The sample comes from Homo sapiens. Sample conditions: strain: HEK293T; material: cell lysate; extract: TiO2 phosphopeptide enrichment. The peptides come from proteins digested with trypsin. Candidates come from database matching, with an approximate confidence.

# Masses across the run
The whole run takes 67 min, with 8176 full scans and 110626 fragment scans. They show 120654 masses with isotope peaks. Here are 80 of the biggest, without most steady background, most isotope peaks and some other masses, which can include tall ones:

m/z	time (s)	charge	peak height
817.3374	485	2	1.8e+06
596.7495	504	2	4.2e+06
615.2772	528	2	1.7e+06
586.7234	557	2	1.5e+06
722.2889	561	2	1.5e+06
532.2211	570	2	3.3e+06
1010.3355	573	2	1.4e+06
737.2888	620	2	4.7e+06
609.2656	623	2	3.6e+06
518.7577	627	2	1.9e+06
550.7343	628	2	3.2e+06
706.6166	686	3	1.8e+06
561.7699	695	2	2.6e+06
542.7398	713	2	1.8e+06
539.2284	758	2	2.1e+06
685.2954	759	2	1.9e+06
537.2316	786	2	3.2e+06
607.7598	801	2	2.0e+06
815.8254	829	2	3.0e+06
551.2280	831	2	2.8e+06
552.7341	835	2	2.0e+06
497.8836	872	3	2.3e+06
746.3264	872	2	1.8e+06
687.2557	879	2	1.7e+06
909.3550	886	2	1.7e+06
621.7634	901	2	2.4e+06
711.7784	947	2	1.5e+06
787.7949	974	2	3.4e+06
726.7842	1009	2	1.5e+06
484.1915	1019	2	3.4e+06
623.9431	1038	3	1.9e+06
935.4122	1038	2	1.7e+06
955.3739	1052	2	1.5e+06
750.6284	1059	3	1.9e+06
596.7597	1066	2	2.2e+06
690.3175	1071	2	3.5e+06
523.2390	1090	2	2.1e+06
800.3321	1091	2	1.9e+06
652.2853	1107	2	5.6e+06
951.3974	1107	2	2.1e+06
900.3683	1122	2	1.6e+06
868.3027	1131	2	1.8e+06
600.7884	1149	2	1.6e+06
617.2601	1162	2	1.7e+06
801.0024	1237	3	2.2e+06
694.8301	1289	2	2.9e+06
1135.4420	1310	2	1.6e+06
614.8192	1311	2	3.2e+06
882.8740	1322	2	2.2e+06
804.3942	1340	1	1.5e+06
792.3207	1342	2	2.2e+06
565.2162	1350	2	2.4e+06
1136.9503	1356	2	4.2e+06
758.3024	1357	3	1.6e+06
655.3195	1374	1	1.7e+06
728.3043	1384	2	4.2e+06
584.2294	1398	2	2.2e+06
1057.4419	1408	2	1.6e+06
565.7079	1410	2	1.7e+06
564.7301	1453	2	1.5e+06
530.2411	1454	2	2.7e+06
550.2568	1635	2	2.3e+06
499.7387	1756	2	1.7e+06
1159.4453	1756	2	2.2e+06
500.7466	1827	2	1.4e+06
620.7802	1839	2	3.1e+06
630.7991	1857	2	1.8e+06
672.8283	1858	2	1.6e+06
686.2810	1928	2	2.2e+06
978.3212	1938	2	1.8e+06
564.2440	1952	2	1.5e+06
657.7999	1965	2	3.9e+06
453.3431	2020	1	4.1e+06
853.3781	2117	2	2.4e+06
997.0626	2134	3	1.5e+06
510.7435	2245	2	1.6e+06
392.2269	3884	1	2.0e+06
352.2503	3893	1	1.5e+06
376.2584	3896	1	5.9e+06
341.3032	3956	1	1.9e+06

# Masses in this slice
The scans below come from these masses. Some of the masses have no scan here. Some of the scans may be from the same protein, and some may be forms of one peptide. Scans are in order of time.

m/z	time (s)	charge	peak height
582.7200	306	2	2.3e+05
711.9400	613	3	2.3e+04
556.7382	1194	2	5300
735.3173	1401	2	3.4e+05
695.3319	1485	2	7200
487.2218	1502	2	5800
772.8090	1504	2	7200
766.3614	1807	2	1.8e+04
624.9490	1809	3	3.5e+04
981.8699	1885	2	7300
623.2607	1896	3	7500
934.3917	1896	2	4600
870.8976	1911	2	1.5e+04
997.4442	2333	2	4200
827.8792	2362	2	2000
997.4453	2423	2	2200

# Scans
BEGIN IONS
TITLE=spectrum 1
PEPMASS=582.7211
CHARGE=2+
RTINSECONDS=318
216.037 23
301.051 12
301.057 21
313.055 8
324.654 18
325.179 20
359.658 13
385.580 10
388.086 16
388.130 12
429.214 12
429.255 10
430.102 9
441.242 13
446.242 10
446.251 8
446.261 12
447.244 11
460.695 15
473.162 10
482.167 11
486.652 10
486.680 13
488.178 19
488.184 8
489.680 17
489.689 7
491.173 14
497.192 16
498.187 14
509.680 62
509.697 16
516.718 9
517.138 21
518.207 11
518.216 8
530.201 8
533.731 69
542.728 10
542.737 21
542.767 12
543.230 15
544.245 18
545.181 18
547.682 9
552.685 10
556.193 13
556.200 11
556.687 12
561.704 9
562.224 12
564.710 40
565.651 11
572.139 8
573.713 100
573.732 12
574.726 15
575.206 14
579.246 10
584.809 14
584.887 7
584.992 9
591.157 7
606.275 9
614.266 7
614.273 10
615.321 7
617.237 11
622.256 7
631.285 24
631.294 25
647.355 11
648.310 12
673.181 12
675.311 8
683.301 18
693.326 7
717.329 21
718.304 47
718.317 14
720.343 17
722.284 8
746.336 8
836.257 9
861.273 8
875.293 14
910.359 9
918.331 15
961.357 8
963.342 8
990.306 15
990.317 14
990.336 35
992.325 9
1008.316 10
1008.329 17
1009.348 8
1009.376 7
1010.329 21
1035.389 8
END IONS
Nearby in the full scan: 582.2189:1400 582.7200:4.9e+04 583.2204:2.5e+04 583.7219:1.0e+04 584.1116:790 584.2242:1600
Fragment annotation:
573.713 precursor-H2O++
533.731 precursor-H3PO4++
509.680 y8-NH3++
631.285 y5-NH3
717.329 y6-H2O
517.138 b4
544.245 y4-NH3
324.654 y5++
718.317 y6-NH3
990.317 b8
875.293 b7
359.658 y6-NH3++
648.310 y5
429.214 y3-NH3
518.207 y8++
486.652 b8-H2O++
430.102 b3
1035.389 y8
446.251 y3
961.357 y7-NH3
489.689 y7++
Peptide call: [Acetyl]-SGY[Phospho]SSDRDR, probability 0.99

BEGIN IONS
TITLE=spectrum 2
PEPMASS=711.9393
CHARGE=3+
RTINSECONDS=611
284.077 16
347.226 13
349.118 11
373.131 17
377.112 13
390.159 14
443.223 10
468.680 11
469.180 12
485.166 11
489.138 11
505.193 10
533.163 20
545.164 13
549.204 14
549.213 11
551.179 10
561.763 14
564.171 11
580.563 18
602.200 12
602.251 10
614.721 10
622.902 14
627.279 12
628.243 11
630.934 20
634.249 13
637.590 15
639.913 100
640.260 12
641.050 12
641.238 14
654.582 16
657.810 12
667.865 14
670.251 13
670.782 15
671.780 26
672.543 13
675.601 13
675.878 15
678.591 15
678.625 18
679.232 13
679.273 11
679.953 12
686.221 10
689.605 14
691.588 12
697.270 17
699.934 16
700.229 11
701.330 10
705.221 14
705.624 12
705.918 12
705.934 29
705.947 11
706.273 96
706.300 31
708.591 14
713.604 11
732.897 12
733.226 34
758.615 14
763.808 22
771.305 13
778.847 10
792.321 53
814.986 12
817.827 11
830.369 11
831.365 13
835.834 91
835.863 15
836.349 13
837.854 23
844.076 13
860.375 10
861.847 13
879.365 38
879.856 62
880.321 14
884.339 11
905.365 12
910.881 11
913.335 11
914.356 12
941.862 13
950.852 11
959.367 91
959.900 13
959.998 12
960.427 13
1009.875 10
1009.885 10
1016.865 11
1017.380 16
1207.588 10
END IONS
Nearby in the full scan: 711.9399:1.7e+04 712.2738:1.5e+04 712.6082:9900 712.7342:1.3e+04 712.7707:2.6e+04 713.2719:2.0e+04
Fragment annotation:
639.913 y18+++
706.273 precursor-NH3+++
959.367 y18++
835.834 y16++
792.321 y15++
879.365 y17++
706.300 y13++
705.934 precursor-H2O+++
763.808 y14++
533.163 b5-H2O
670.782 y12++
705.221 b7-H2O
377.112 b3
950.852 y18-NH3++
913.335 y8
830.369 y17-H3PO4++
549.213 y10++
679.273 precursor-H3PO4+++
349.118 a3
1016.865 y19++
551.179 b5
Peptide call: TDC[Carbamidomethyl]SSGDASRPSSDNADS[Phospho]PK, probability 0.70 or TDC[Carbamidomethyl]SSGDASRPSS[Phospho]DNADSPK, probability 0.25
These differ only in where the modification sits.

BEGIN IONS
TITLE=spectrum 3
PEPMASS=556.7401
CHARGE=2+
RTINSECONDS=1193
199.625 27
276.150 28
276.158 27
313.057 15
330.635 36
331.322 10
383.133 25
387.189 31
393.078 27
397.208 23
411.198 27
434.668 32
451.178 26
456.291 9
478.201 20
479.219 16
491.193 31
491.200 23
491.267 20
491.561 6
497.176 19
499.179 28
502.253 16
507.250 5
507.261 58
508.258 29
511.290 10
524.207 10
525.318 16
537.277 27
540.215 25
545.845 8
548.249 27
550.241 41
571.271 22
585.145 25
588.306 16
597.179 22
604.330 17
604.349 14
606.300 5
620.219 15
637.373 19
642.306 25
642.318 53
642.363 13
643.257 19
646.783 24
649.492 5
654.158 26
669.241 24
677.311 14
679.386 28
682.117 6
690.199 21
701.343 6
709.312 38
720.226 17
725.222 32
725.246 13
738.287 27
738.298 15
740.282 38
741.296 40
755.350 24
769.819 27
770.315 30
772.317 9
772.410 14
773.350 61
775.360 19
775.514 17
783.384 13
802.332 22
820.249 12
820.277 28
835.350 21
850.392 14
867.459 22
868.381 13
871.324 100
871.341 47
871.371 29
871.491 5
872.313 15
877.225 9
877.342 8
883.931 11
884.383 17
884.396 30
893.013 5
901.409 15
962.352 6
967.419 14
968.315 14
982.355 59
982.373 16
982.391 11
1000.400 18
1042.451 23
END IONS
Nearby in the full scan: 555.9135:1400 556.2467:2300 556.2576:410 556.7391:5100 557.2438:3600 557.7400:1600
Fragment annotation:
871.324 y7
773.350 y7-H3PO4
982.355 y8-NH3
740.282 y6
387.189 y3-H2O
491.193 y8-H2O++
276.158 y2
642.306 y6-H3PO4
669.241 y5
571.271 y5-H3PO4
502.253 y4
901.409 y8-H3PO4
868.381 b8-H3PO4
Peptide call: LQMAS[Phospho]PEEK, probability 0.99

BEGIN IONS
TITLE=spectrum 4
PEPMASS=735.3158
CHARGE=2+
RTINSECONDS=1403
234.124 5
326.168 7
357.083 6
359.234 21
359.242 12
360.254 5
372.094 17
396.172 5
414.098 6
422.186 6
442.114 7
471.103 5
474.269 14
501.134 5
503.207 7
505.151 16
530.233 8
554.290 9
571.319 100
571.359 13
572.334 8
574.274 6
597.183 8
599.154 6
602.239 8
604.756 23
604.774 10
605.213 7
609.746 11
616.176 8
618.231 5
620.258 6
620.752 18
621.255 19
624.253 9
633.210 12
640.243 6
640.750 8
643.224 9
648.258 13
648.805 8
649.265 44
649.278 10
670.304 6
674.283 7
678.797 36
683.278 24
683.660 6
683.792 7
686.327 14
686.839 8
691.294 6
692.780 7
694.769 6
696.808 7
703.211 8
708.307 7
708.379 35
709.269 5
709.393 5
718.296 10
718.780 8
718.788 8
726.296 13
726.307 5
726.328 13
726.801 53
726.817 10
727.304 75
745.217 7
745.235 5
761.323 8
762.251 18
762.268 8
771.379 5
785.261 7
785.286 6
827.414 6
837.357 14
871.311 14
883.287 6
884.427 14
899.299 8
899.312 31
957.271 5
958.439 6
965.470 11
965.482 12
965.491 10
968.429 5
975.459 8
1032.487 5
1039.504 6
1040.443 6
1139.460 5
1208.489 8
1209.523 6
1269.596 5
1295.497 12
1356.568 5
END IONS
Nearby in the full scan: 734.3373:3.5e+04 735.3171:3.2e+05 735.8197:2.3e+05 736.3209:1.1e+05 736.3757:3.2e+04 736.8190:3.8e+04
Fragment annotation:
571.319 y5
727.304 precursor-NH3++ isotope
726.801 precursor-NH3++
708.379 y6
899.312 b6
604.756 y9++
762.251 b5
505.151 b3
871.311 a6
686.327 precursor-H3PO4++
474.269 y4
648.258 b10++
359.242 y3
1295.497 b10
633.210 b4
965.482 y8
554.290 y5-NH3
616.176 b4-NH3
605.213 a4
745.217 b5-NH3
234.124 a2
726.307 precursor-H2O++
Peptide call: NFY[Phospho]QEHPDLAR, probability 0.99

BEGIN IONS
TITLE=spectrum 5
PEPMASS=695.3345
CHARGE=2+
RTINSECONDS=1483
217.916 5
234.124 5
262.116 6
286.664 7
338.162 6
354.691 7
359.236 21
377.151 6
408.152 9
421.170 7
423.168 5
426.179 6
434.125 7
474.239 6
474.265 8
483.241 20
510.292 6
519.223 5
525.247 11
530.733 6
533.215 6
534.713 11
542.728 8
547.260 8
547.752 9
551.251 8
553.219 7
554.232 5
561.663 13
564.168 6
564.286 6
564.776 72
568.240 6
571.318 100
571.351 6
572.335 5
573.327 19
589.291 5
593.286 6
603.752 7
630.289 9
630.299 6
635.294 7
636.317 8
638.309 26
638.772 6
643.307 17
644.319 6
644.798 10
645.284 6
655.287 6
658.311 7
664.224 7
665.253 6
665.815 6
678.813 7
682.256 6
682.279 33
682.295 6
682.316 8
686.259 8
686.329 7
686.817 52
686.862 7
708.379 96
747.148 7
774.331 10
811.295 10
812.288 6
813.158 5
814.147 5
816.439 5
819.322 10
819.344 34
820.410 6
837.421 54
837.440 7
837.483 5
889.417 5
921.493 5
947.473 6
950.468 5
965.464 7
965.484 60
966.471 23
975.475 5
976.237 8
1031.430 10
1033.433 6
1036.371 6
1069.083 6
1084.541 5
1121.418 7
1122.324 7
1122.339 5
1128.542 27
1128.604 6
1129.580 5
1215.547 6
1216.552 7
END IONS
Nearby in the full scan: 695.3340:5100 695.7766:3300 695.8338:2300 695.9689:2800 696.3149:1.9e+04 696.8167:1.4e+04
Compared with scan 4, the neutral mass is about 79.96 Da lighter. Shared peaks include scan 4's y3, y4, y5, y6 and y8. Moved by the same mass, divided by the ion's charge: scan 4's b5 to 682.279, b6 to 819.344, b10 to 1215.547, y9++ to 564.776.
Fragment annotation:
571.318 y5
708.379 y6
564.776 y9++
965.484 y8
837.421 y7
686.817 precursor-NH3++
819.344 b6
682.279 b5
1128.542 y9
638.309 y10++
359.236 y3
483.241 y8++
1031.430 b8
408.152 b3-NH3
474.265 y4
421.170 int YQE
354.691 y6++
686.329 precursor-H2O++
1216.552 b10 isotope
474.239 y8-H2O++
1215.547 b10
947.473 y8-H2O
568.240 int FYQE
820.410 y7-NH3
262.116 b2
665.253 b5-NH3
234.124 a2
Peptide call: NFYQEHPDLAR, probability 0.99

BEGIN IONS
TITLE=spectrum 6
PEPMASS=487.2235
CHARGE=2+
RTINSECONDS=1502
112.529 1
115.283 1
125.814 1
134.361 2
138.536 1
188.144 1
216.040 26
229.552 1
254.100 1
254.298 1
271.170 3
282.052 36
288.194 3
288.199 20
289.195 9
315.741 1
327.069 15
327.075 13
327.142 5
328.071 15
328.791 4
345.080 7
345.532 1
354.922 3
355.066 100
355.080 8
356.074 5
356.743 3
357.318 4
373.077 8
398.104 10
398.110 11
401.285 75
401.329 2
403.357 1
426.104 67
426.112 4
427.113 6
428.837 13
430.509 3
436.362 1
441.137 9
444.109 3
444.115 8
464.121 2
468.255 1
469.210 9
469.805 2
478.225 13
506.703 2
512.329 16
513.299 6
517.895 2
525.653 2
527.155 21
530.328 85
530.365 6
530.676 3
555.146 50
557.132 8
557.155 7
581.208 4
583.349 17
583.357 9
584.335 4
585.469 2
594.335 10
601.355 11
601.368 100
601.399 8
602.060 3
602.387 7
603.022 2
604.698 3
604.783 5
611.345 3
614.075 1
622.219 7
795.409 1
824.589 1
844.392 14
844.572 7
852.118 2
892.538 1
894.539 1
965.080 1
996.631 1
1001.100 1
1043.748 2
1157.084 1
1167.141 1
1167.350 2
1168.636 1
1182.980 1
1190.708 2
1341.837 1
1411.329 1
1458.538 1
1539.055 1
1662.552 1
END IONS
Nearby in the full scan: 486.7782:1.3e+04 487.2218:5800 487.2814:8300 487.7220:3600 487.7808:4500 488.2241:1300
Fragment annotation:
601.368 y5
355.066 b2-H2O
530.328 y4
401.285 y3
426.104 b3-H2O
555.146 b4-H2O
216.040 immonium Y(ph)
288.199 y2
844.392 y6
583.357 y5-H2O
444.115 b3
373.077 b2
345.080 a2
513.299 y4-NH3
584.335 y5-NH3
Peptide call: EY[Phospho]AEIIR, probability 0.99

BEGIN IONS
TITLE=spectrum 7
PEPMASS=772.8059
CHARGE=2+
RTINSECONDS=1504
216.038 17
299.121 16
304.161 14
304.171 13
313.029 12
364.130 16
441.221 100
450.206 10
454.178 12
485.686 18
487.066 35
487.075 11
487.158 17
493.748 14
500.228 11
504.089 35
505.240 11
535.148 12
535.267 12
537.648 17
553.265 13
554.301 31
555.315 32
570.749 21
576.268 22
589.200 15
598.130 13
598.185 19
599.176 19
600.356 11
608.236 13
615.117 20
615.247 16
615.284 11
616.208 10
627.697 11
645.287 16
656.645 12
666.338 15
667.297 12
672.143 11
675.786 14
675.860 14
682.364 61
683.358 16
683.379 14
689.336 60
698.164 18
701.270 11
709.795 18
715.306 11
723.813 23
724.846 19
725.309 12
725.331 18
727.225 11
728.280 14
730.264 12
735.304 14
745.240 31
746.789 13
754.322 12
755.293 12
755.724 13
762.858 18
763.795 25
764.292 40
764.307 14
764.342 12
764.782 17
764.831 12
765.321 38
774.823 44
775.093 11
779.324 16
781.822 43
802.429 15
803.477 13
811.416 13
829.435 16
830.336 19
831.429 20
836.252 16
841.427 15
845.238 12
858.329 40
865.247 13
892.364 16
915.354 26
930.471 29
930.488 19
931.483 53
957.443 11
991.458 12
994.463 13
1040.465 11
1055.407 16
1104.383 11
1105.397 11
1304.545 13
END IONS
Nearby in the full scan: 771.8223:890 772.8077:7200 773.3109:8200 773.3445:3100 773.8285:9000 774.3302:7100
Fragment annotation:
441.221 y3
682.364 y5
764.292 precursor-NH3++
487.066 b2
554.301 y4
930.471 y7
763.795 precursor-H2O++
723.813 precursor-H3PO4++
615.117 b3
698.164 b4-H2O
216.038 a1
829.435 y6
304.161 y2
811.416 y6-H2O
845.238 b5-H2O
505.240 int QTFQ
1104.383 b7
Peptide call: Y[Phospho]Y[Phospho]QTFQIHER, probability 0.99

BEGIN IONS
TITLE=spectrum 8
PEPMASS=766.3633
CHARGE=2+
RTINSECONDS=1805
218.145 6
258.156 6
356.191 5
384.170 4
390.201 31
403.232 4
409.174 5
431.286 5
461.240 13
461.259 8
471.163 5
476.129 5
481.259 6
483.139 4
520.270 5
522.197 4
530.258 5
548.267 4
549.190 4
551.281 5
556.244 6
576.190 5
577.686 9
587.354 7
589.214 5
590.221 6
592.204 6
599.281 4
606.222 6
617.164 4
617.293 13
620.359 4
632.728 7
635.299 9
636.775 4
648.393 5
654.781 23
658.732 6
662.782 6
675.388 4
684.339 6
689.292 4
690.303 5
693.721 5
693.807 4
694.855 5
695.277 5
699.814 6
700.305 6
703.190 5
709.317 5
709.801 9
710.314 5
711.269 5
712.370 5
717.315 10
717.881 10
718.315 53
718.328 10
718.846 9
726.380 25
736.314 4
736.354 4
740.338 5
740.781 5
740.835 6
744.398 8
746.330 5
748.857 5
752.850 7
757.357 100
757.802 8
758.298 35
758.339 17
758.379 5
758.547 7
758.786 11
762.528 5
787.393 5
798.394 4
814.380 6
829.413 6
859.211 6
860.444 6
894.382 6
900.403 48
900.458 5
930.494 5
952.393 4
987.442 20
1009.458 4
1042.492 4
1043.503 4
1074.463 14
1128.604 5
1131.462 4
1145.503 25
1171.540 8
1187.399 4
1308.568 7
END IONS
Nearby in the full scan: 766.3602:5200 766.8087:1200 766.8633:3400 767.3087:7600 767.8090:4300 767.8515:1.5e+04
Fragment annotation:
757.357 precursor-H2O++
718.328 y6
1171.540 b9
258.156 b2
814.380 b6
930.494 y8
1043.503 b8 isotope
1042.492 b8
Peptide call: RTTY[Phospho]LVLDEADR, probability 0.80 or RTT[Phospho]YLVLDEADR, probability 0.05
These differ only in where the modification sits.

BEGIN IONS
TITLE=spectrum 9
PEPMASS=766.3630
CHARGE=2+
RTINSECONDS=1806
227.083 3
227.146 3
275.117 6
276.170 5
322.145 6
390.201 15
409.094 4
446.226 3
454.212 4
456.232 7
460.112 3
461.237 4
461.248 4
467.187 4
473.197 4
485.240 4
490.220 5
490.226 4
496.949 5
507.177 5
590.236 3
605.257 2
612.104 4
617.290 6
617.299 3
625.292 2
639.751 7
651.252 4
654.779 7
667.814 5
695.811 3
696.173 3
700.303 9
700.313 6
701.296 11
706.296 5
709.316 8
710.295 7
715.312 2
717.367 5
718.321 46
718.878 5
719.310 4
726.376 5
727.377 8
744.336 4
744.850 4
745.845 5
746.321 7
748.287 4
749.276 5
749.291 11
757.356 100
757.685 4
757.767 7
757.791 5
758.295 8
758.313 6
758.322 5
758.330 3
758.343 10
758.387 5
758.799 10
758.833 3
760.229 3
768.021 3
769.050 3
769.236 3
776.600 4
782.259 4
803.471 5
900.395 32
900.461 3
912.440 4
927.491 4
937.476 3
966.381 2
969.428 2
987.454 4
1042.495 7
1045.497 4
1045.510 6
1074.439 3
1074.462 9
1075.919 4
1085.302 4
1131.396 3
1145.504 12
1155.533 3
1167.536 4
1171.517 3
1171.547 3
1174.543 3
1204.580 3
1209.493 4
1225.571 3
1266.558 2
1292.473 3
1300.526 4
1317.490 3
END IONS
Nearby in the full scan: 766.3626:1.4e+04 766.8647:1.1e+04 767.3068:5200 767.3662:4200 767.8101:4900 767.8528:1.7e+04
Fragment annotation:
757.356 precursor-H2O++
1042.495 b8
700.313 y6-H2O
717.367 precursor-H3PO4++
490.226 y4
473.197 y4-NH3
1171.547 b9
1225.571 b10-NH3
605.257 y5
715.312 b5
Peptide call: RTTY[Phospho]LVLDEADR, probability 0.85

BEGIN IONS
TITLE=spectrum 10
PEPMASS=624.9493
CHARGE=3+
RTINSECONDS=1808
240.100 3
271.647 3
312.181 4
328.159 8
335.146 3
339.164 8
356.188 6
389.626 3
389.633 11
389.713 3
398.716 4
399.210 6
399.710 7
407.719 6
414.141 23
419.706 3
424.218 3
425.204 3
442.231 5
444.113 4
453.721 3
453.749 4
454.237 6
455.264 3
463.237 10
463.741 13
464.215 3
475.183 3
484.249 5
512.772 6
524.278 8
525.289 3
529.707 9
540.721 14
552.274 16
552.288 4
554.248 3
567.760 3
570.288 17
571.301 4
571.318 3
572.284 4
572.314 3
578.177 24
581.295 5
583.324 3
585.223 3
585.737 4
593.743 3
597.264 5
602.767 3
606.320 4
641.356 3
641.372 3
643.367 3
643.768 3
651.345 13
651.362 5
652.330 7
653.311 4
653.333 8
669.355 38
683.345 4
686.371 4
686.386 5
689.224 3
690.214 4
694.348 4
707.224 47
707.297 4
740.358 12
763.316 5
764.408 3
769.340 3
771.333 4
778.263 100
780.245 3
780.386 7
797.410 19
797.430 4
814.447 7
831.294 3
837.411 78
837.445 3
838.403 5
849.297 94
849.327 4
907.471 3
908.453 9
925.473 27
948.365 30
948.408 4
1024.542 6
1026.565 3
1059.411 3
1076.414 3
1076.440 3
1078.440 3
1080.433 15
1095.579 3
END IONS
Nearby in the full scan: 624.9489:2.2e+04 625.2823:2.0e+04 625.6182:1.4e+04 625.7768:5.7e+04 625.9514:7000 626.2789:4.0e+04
Fragment annotation:
778.263 y5
849.297 y6
707.224 y4
669.355 b6
948.365 y7
925.473 b8
578.177 y3
797.410 b7
570.288 b5
552.274 b5-H2O
651.345 b6-H2O
389.633 y5++
908.453 b8-NH3
529.707 y8-H2O++
328.159 int AQQ
780.386 b7-NH3
652.330 b6-NH3
1024.542 b9
484.249 int QQVQ
442.231 b4
707.297 y11-H2O++
771.333 y12-H2O++
444.113 int AEY[Phospho]
643.768 y10-NH3++
455.264 int VQQV
335.146 y2
425.204 b4-NH3
1095.579 b10
424.218 b4-H2O
831.294 y6-H2O
907.471 b8-H2O
593.743 y9-H2O++
1076.414 y8
Peptide call: ELAQQVQQVAAEY[Phospho]C[Carbamidomethyl]R, probability 0.99

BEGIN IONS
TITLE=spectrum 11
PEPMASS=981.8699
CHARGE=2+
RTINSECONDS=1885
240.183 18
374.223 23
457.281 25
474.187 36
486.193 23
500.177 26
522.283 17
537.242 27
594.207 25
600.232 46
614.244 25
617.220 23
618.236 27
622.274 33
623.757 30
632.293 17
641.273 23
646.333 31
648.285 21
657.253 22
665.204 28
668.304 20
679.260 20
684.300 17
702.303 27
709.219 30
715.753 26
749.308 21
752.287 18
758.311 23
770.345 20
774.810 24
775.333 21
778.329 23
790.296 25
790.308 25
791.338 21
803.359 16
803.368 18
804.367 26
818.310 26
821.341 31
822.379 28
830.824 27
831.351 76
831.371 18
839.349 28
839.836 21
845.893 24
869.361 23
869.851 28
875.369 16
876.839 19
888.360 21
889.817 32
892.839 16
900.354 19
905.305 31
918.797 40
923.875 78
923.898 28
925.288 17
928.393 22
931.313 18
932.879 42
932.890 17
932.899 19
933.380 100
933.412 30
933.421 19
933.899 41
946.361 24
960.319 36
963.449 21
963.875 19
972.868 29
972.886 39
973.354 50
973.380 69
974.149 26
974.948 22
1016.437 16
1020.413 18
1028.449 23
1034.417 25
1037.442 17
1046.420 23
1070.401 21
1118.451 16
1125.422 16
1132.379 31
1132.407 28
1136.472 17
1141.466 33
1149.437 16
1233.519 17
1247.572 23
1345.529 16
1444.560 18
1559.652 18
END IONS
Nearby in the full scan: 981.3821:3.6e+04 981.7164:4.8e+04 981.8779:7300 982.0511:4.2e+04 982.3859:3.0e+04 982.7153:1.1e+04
Fragment annotation:
831.351 b7
973.354 precursor-NH3++
932.879 precursor-H3PO4++
889.817 y14++
1132.379 y9
972.868 precursor-H2O++
1034.417 y9-H3PO4
617.220 y10++
648.285 y5
888.360 b8
803.359 a7
Peptide call: LAEDDWTGMES[Phospho]EEENK, probability 0.90

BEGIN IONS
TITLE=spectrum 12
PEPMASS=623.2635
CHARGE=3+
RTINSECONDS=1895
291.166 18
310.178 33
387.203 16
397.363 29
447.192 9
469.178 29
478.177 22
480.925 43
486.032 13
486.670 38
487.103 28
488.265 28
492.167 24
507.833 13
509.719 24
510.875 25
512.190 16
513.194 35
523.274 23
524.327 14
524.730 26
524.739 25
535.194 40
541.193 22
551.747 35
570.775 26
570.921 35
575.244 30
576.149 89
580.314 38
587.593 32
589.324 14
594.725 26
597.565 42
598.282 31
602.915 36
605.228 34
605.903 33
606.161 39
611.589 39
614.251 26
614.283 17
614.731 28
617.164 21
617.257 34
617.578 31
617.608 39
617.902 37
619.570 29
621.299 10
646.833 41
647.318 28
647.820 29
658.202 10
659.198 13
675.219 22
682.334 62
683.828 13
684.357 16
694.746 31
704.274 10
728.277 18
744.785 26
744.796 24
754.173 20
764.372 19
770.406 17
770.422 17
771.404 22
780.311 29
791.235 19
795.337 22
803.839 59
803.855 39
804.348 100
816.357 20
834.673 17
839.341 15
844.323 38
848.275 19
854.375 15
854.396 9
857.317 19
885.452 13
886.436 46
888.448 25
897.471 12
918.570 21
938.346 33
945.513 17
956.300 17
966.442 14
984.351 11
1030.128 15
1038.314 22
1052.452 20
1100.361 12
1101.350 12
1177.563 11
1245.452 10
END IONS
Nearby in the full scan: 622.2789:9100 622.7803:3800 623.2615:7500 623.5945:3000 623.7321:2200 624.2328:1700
Fragment annotation:
576.149 b4
682.334 y12++
803.855 y13++
617.257 precursor-H2O+++
310.178 y2
617.578 precursor-NH3+++
487.103 b3-H2O
492.167 b8++
675.219 b5
795.337 y13-NH3++
770.406 y6
854.375 y14++
885.452 y7
1245.452 b10
Peptide call: C[Carbamidomethyl]TY[Phospho]AVGNHDFIEAYK, probability 0.99

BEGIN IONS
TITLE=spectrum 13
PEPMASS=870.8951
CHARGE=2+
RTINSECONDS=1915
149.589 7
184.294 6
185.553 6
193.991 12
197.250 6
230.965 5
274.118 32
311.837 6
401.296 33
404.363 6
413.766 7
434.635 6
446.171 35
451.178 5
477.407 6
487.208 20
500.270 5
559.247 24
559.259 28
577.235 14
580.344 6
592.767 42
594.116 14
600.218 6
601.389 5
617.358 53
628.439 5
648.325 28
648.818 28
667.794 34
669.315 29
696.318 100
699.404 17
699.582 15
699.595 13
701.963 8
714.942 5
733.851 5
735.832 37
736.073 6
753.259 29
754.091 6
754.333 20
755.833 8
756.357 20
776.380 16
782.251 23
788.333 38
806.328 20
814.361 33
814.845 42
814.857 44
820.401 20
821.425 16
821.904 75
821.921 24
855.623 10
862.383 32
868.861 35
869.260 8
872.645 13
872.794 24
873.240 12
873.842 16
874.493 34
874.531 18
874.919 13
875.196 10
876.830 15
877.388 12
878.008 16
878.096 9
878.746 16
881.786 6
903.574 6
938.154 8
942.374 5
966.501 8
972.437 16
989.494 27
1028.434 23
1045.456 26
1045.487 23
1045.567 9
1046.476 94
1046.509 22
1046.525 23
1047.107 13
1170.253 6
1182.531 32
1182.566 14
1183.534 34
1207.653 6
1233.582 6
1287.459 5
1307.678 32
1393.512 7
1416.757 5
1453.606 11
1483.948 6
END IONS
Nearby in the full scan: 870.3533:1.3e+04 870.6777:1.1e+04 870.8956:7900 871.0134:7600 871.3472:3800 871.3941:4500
Fragment annotation:
696.318 b6
821.904 precursor-H3PO4++
617.358 y5
814.857 y13++ isotope
446.171 b4
1183.534 y9 isotope
814.361 y13++
1182.531 y9
274.118 b2
862.383 precursor-NH3++
559.259 b5
1045.456 y8
1028.434 y8-NH3
1453.606 b12
Peptide call: IC[Carbamidomethyl]GDIHGQY[Phospho]TDLLR, probability 0.99

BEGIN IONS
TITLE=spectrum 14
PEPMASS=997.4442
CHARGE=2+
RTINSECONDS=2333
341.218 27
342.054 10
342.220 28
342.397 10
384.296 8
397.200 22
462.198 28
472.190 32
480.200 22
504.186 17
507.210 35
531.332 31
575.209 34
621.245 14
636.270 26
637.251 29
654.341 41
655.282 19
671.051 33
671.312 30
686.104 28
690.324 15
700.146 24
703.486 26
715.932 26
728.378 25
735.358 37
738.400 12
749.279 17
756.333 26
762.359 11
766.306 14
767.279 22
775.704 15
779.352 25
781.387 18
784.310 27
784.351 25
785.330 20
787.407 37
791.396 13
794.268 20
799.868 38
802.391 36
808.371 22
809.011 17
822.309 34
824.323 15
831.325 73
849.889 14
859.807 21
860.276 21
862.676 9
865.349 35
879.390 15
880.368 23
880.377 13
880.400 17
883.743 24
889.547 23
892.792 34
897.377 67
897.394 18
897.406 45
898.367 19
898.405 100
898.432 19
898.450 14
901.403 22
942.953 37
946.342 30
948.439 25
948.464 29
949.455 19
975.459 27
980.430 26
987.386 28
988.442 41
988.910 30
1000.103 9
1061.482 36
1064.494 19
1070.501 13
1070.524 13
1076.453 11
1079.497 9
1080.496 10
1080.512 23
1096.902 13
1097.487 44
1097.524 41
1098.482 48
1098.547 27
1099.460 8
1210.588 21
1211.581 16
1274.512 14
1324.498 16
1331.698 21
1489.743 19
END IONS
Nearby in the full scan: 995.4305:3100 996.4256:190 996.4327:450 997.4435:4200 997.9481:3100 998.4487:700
Fragment annotation:
897.377 y7
1098.482 y9 isotope
1097.487 y9
654.341 y6
988.442 precursor-H2O++
1097.524 b9
799.868 y13-NH3++
507.210 int TEEF
948.464 precursor-H3PO4++
637.251 b5
784.310 b6
341.218 y3
980.430 b8-H2O
880.368 b7-NH3
767.279 b6-NH3
808.371 y13++
1210.588 y10
897.394 b7
1211.581 y10 isotope
879.390 b7-H2O
766.306 b6-H2O
849.889 y14-H2O++
1080.496 b9-NH3
1079.497 b9-H2O
Peptide call: YNTEEFITVY[Phospho]PTDPPK, probability 0.90

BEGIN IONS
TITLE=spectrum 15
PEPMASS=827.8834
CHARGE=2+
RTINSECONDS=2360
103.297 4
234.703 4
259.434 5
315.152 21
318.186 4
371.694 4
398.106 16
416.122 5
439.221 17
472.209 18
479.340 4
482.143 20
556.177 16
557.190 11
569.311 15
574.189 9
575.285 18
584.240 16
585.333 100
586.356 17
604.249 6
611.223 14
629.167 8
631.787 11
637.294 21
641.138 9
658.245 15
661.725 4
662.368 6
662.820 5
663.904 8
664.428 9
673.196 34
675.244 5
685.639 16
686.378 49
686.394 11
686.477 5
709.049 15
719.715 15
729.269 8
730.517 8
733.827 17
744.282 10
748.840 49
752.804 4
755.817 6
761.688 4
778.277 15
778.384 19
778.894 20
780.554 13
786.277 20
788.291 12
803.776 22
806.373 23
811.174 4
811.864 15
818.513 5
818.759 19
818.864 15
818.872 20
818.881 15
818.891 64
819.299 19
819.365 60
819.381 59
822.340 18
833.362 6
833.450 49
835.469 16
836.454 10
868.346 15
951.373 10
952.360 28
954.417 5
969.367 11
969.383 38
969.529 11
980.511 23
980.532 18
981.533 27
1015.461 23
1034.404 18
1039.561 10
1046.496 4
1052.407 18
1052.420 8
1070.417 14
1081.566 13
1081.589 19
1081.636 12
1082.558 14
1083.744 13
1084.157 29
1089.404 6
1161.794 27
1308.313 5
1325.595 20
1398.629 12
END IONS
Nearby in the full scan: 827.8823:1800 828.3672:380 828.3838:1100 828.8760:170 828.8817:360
Fragment annotation:
585.333 y5
819.365 precursor-NH3++
833.450 y7
748.840 y12++
686.378 y6
969.383 b8
980.511 y8
778.894 precursor-H3PO4++
818.872 precursor-H2O++
1052.407 b9-H2O
556.177 b5-H2O
1070.417 b9
1081.566 y9
951.373 b8-H2O
574.189 b5
416.122 int TAY[Phospho]
675.244 b6
Peptide call: TGTAY[Phospho]TFFTPNNIK, probability 0.90

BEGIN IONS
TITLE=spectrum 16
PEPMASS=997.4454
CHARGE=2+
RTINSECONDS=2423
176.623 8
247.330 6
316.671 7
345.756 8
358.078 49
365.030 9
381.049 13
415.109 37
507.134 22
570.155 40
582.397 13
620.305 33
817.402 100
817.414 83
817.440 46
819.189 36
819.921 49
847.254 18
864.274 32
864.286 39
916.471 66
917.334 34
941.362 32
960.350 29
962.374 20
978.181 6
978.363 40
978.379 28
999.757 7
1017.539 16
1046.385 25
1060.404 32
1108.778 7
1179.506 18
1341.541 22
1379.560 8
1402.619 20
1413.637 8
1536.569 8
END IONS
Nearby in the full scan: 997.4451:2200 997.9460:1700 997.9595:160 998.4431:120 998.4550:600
Fragment annotation:
817.414 y7
916.471 y8
358.078 b2
570.155 b4-H2O
864.286 b6
1060.404 b8-H2O
960.350 b7-NH3
847.254 b6-NH3
1017.539 y9
Peptide call: Y[Phospho]NTEEFITVYPTDPPK, probability 0.90

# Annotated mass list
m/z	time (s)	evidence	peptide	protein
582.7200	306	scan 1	[Acetyl]-SGY[Phospho]SSDRDR	DDX5
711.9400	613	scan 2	TDC[Carbamidomethyl]SSGDASRPSSDNADS[Phospho]PK (site uncertain)	ARHGEF12
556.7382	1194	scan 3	LQMAS[Phospho]PEEK	PCID2
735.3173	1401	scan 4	NFY[Phospho]QEHPDLAR	DDX5
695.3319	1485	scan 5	NFYQEHPDLAR	DDX5
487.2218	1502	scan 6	EY[Phospho]AEIIR	UBE2R2
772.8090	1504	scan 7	Y[Phospho]Y[Phospho]QTFQIHER	ZNF709
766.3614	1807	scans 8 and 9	RTTY[Phospho]LVLDEADR	DDX5
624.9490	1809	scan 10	ELAQQVQQVAAEY[Phospho]C[Carbamidomethyl]R	DDX5
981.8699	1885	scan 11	LAEDDWTGMES[Phospho]EEENK	SNUPN
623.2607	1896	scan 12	C[Carbamidomethyl]TY[Phospho]AVGNHDFIEAYK	PCID2
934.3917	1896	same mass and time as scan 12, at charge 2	C[Carbamidomethyl]TY[Phospho]AVGNHDFIEAYK	PCID2
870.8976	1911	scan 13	IC[Carbamidomethyl]GDIHGQY[Phospho]TDLLR	PPP1CB
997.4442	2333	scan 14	YNTEEFITVY[Phospho]PTDPPK	OTULIN
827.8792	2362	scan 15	TGTAY[Phospho]TFFTPNNIK	DDX5
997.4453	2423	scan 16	Y[Phospho]NTEEFITVYPTDPPK	OTULIN

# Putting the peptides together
- Scans 1, 4, 5, 8, 9, 10 and 15: 5 peptides of Probable ATP-dependent RNA helicase DDX5 (DDX5, P17844). These scans cover residues 2-10, 57-67, 178-192, 241-252 and 438-451 of its 614 residues.
- Scans 3 and 12: 2 peptides of PCI domain-containing protein 2 (PCID2, Q5JVF3). These scans cover residues 41-49 and 68-82 of its 399 residues.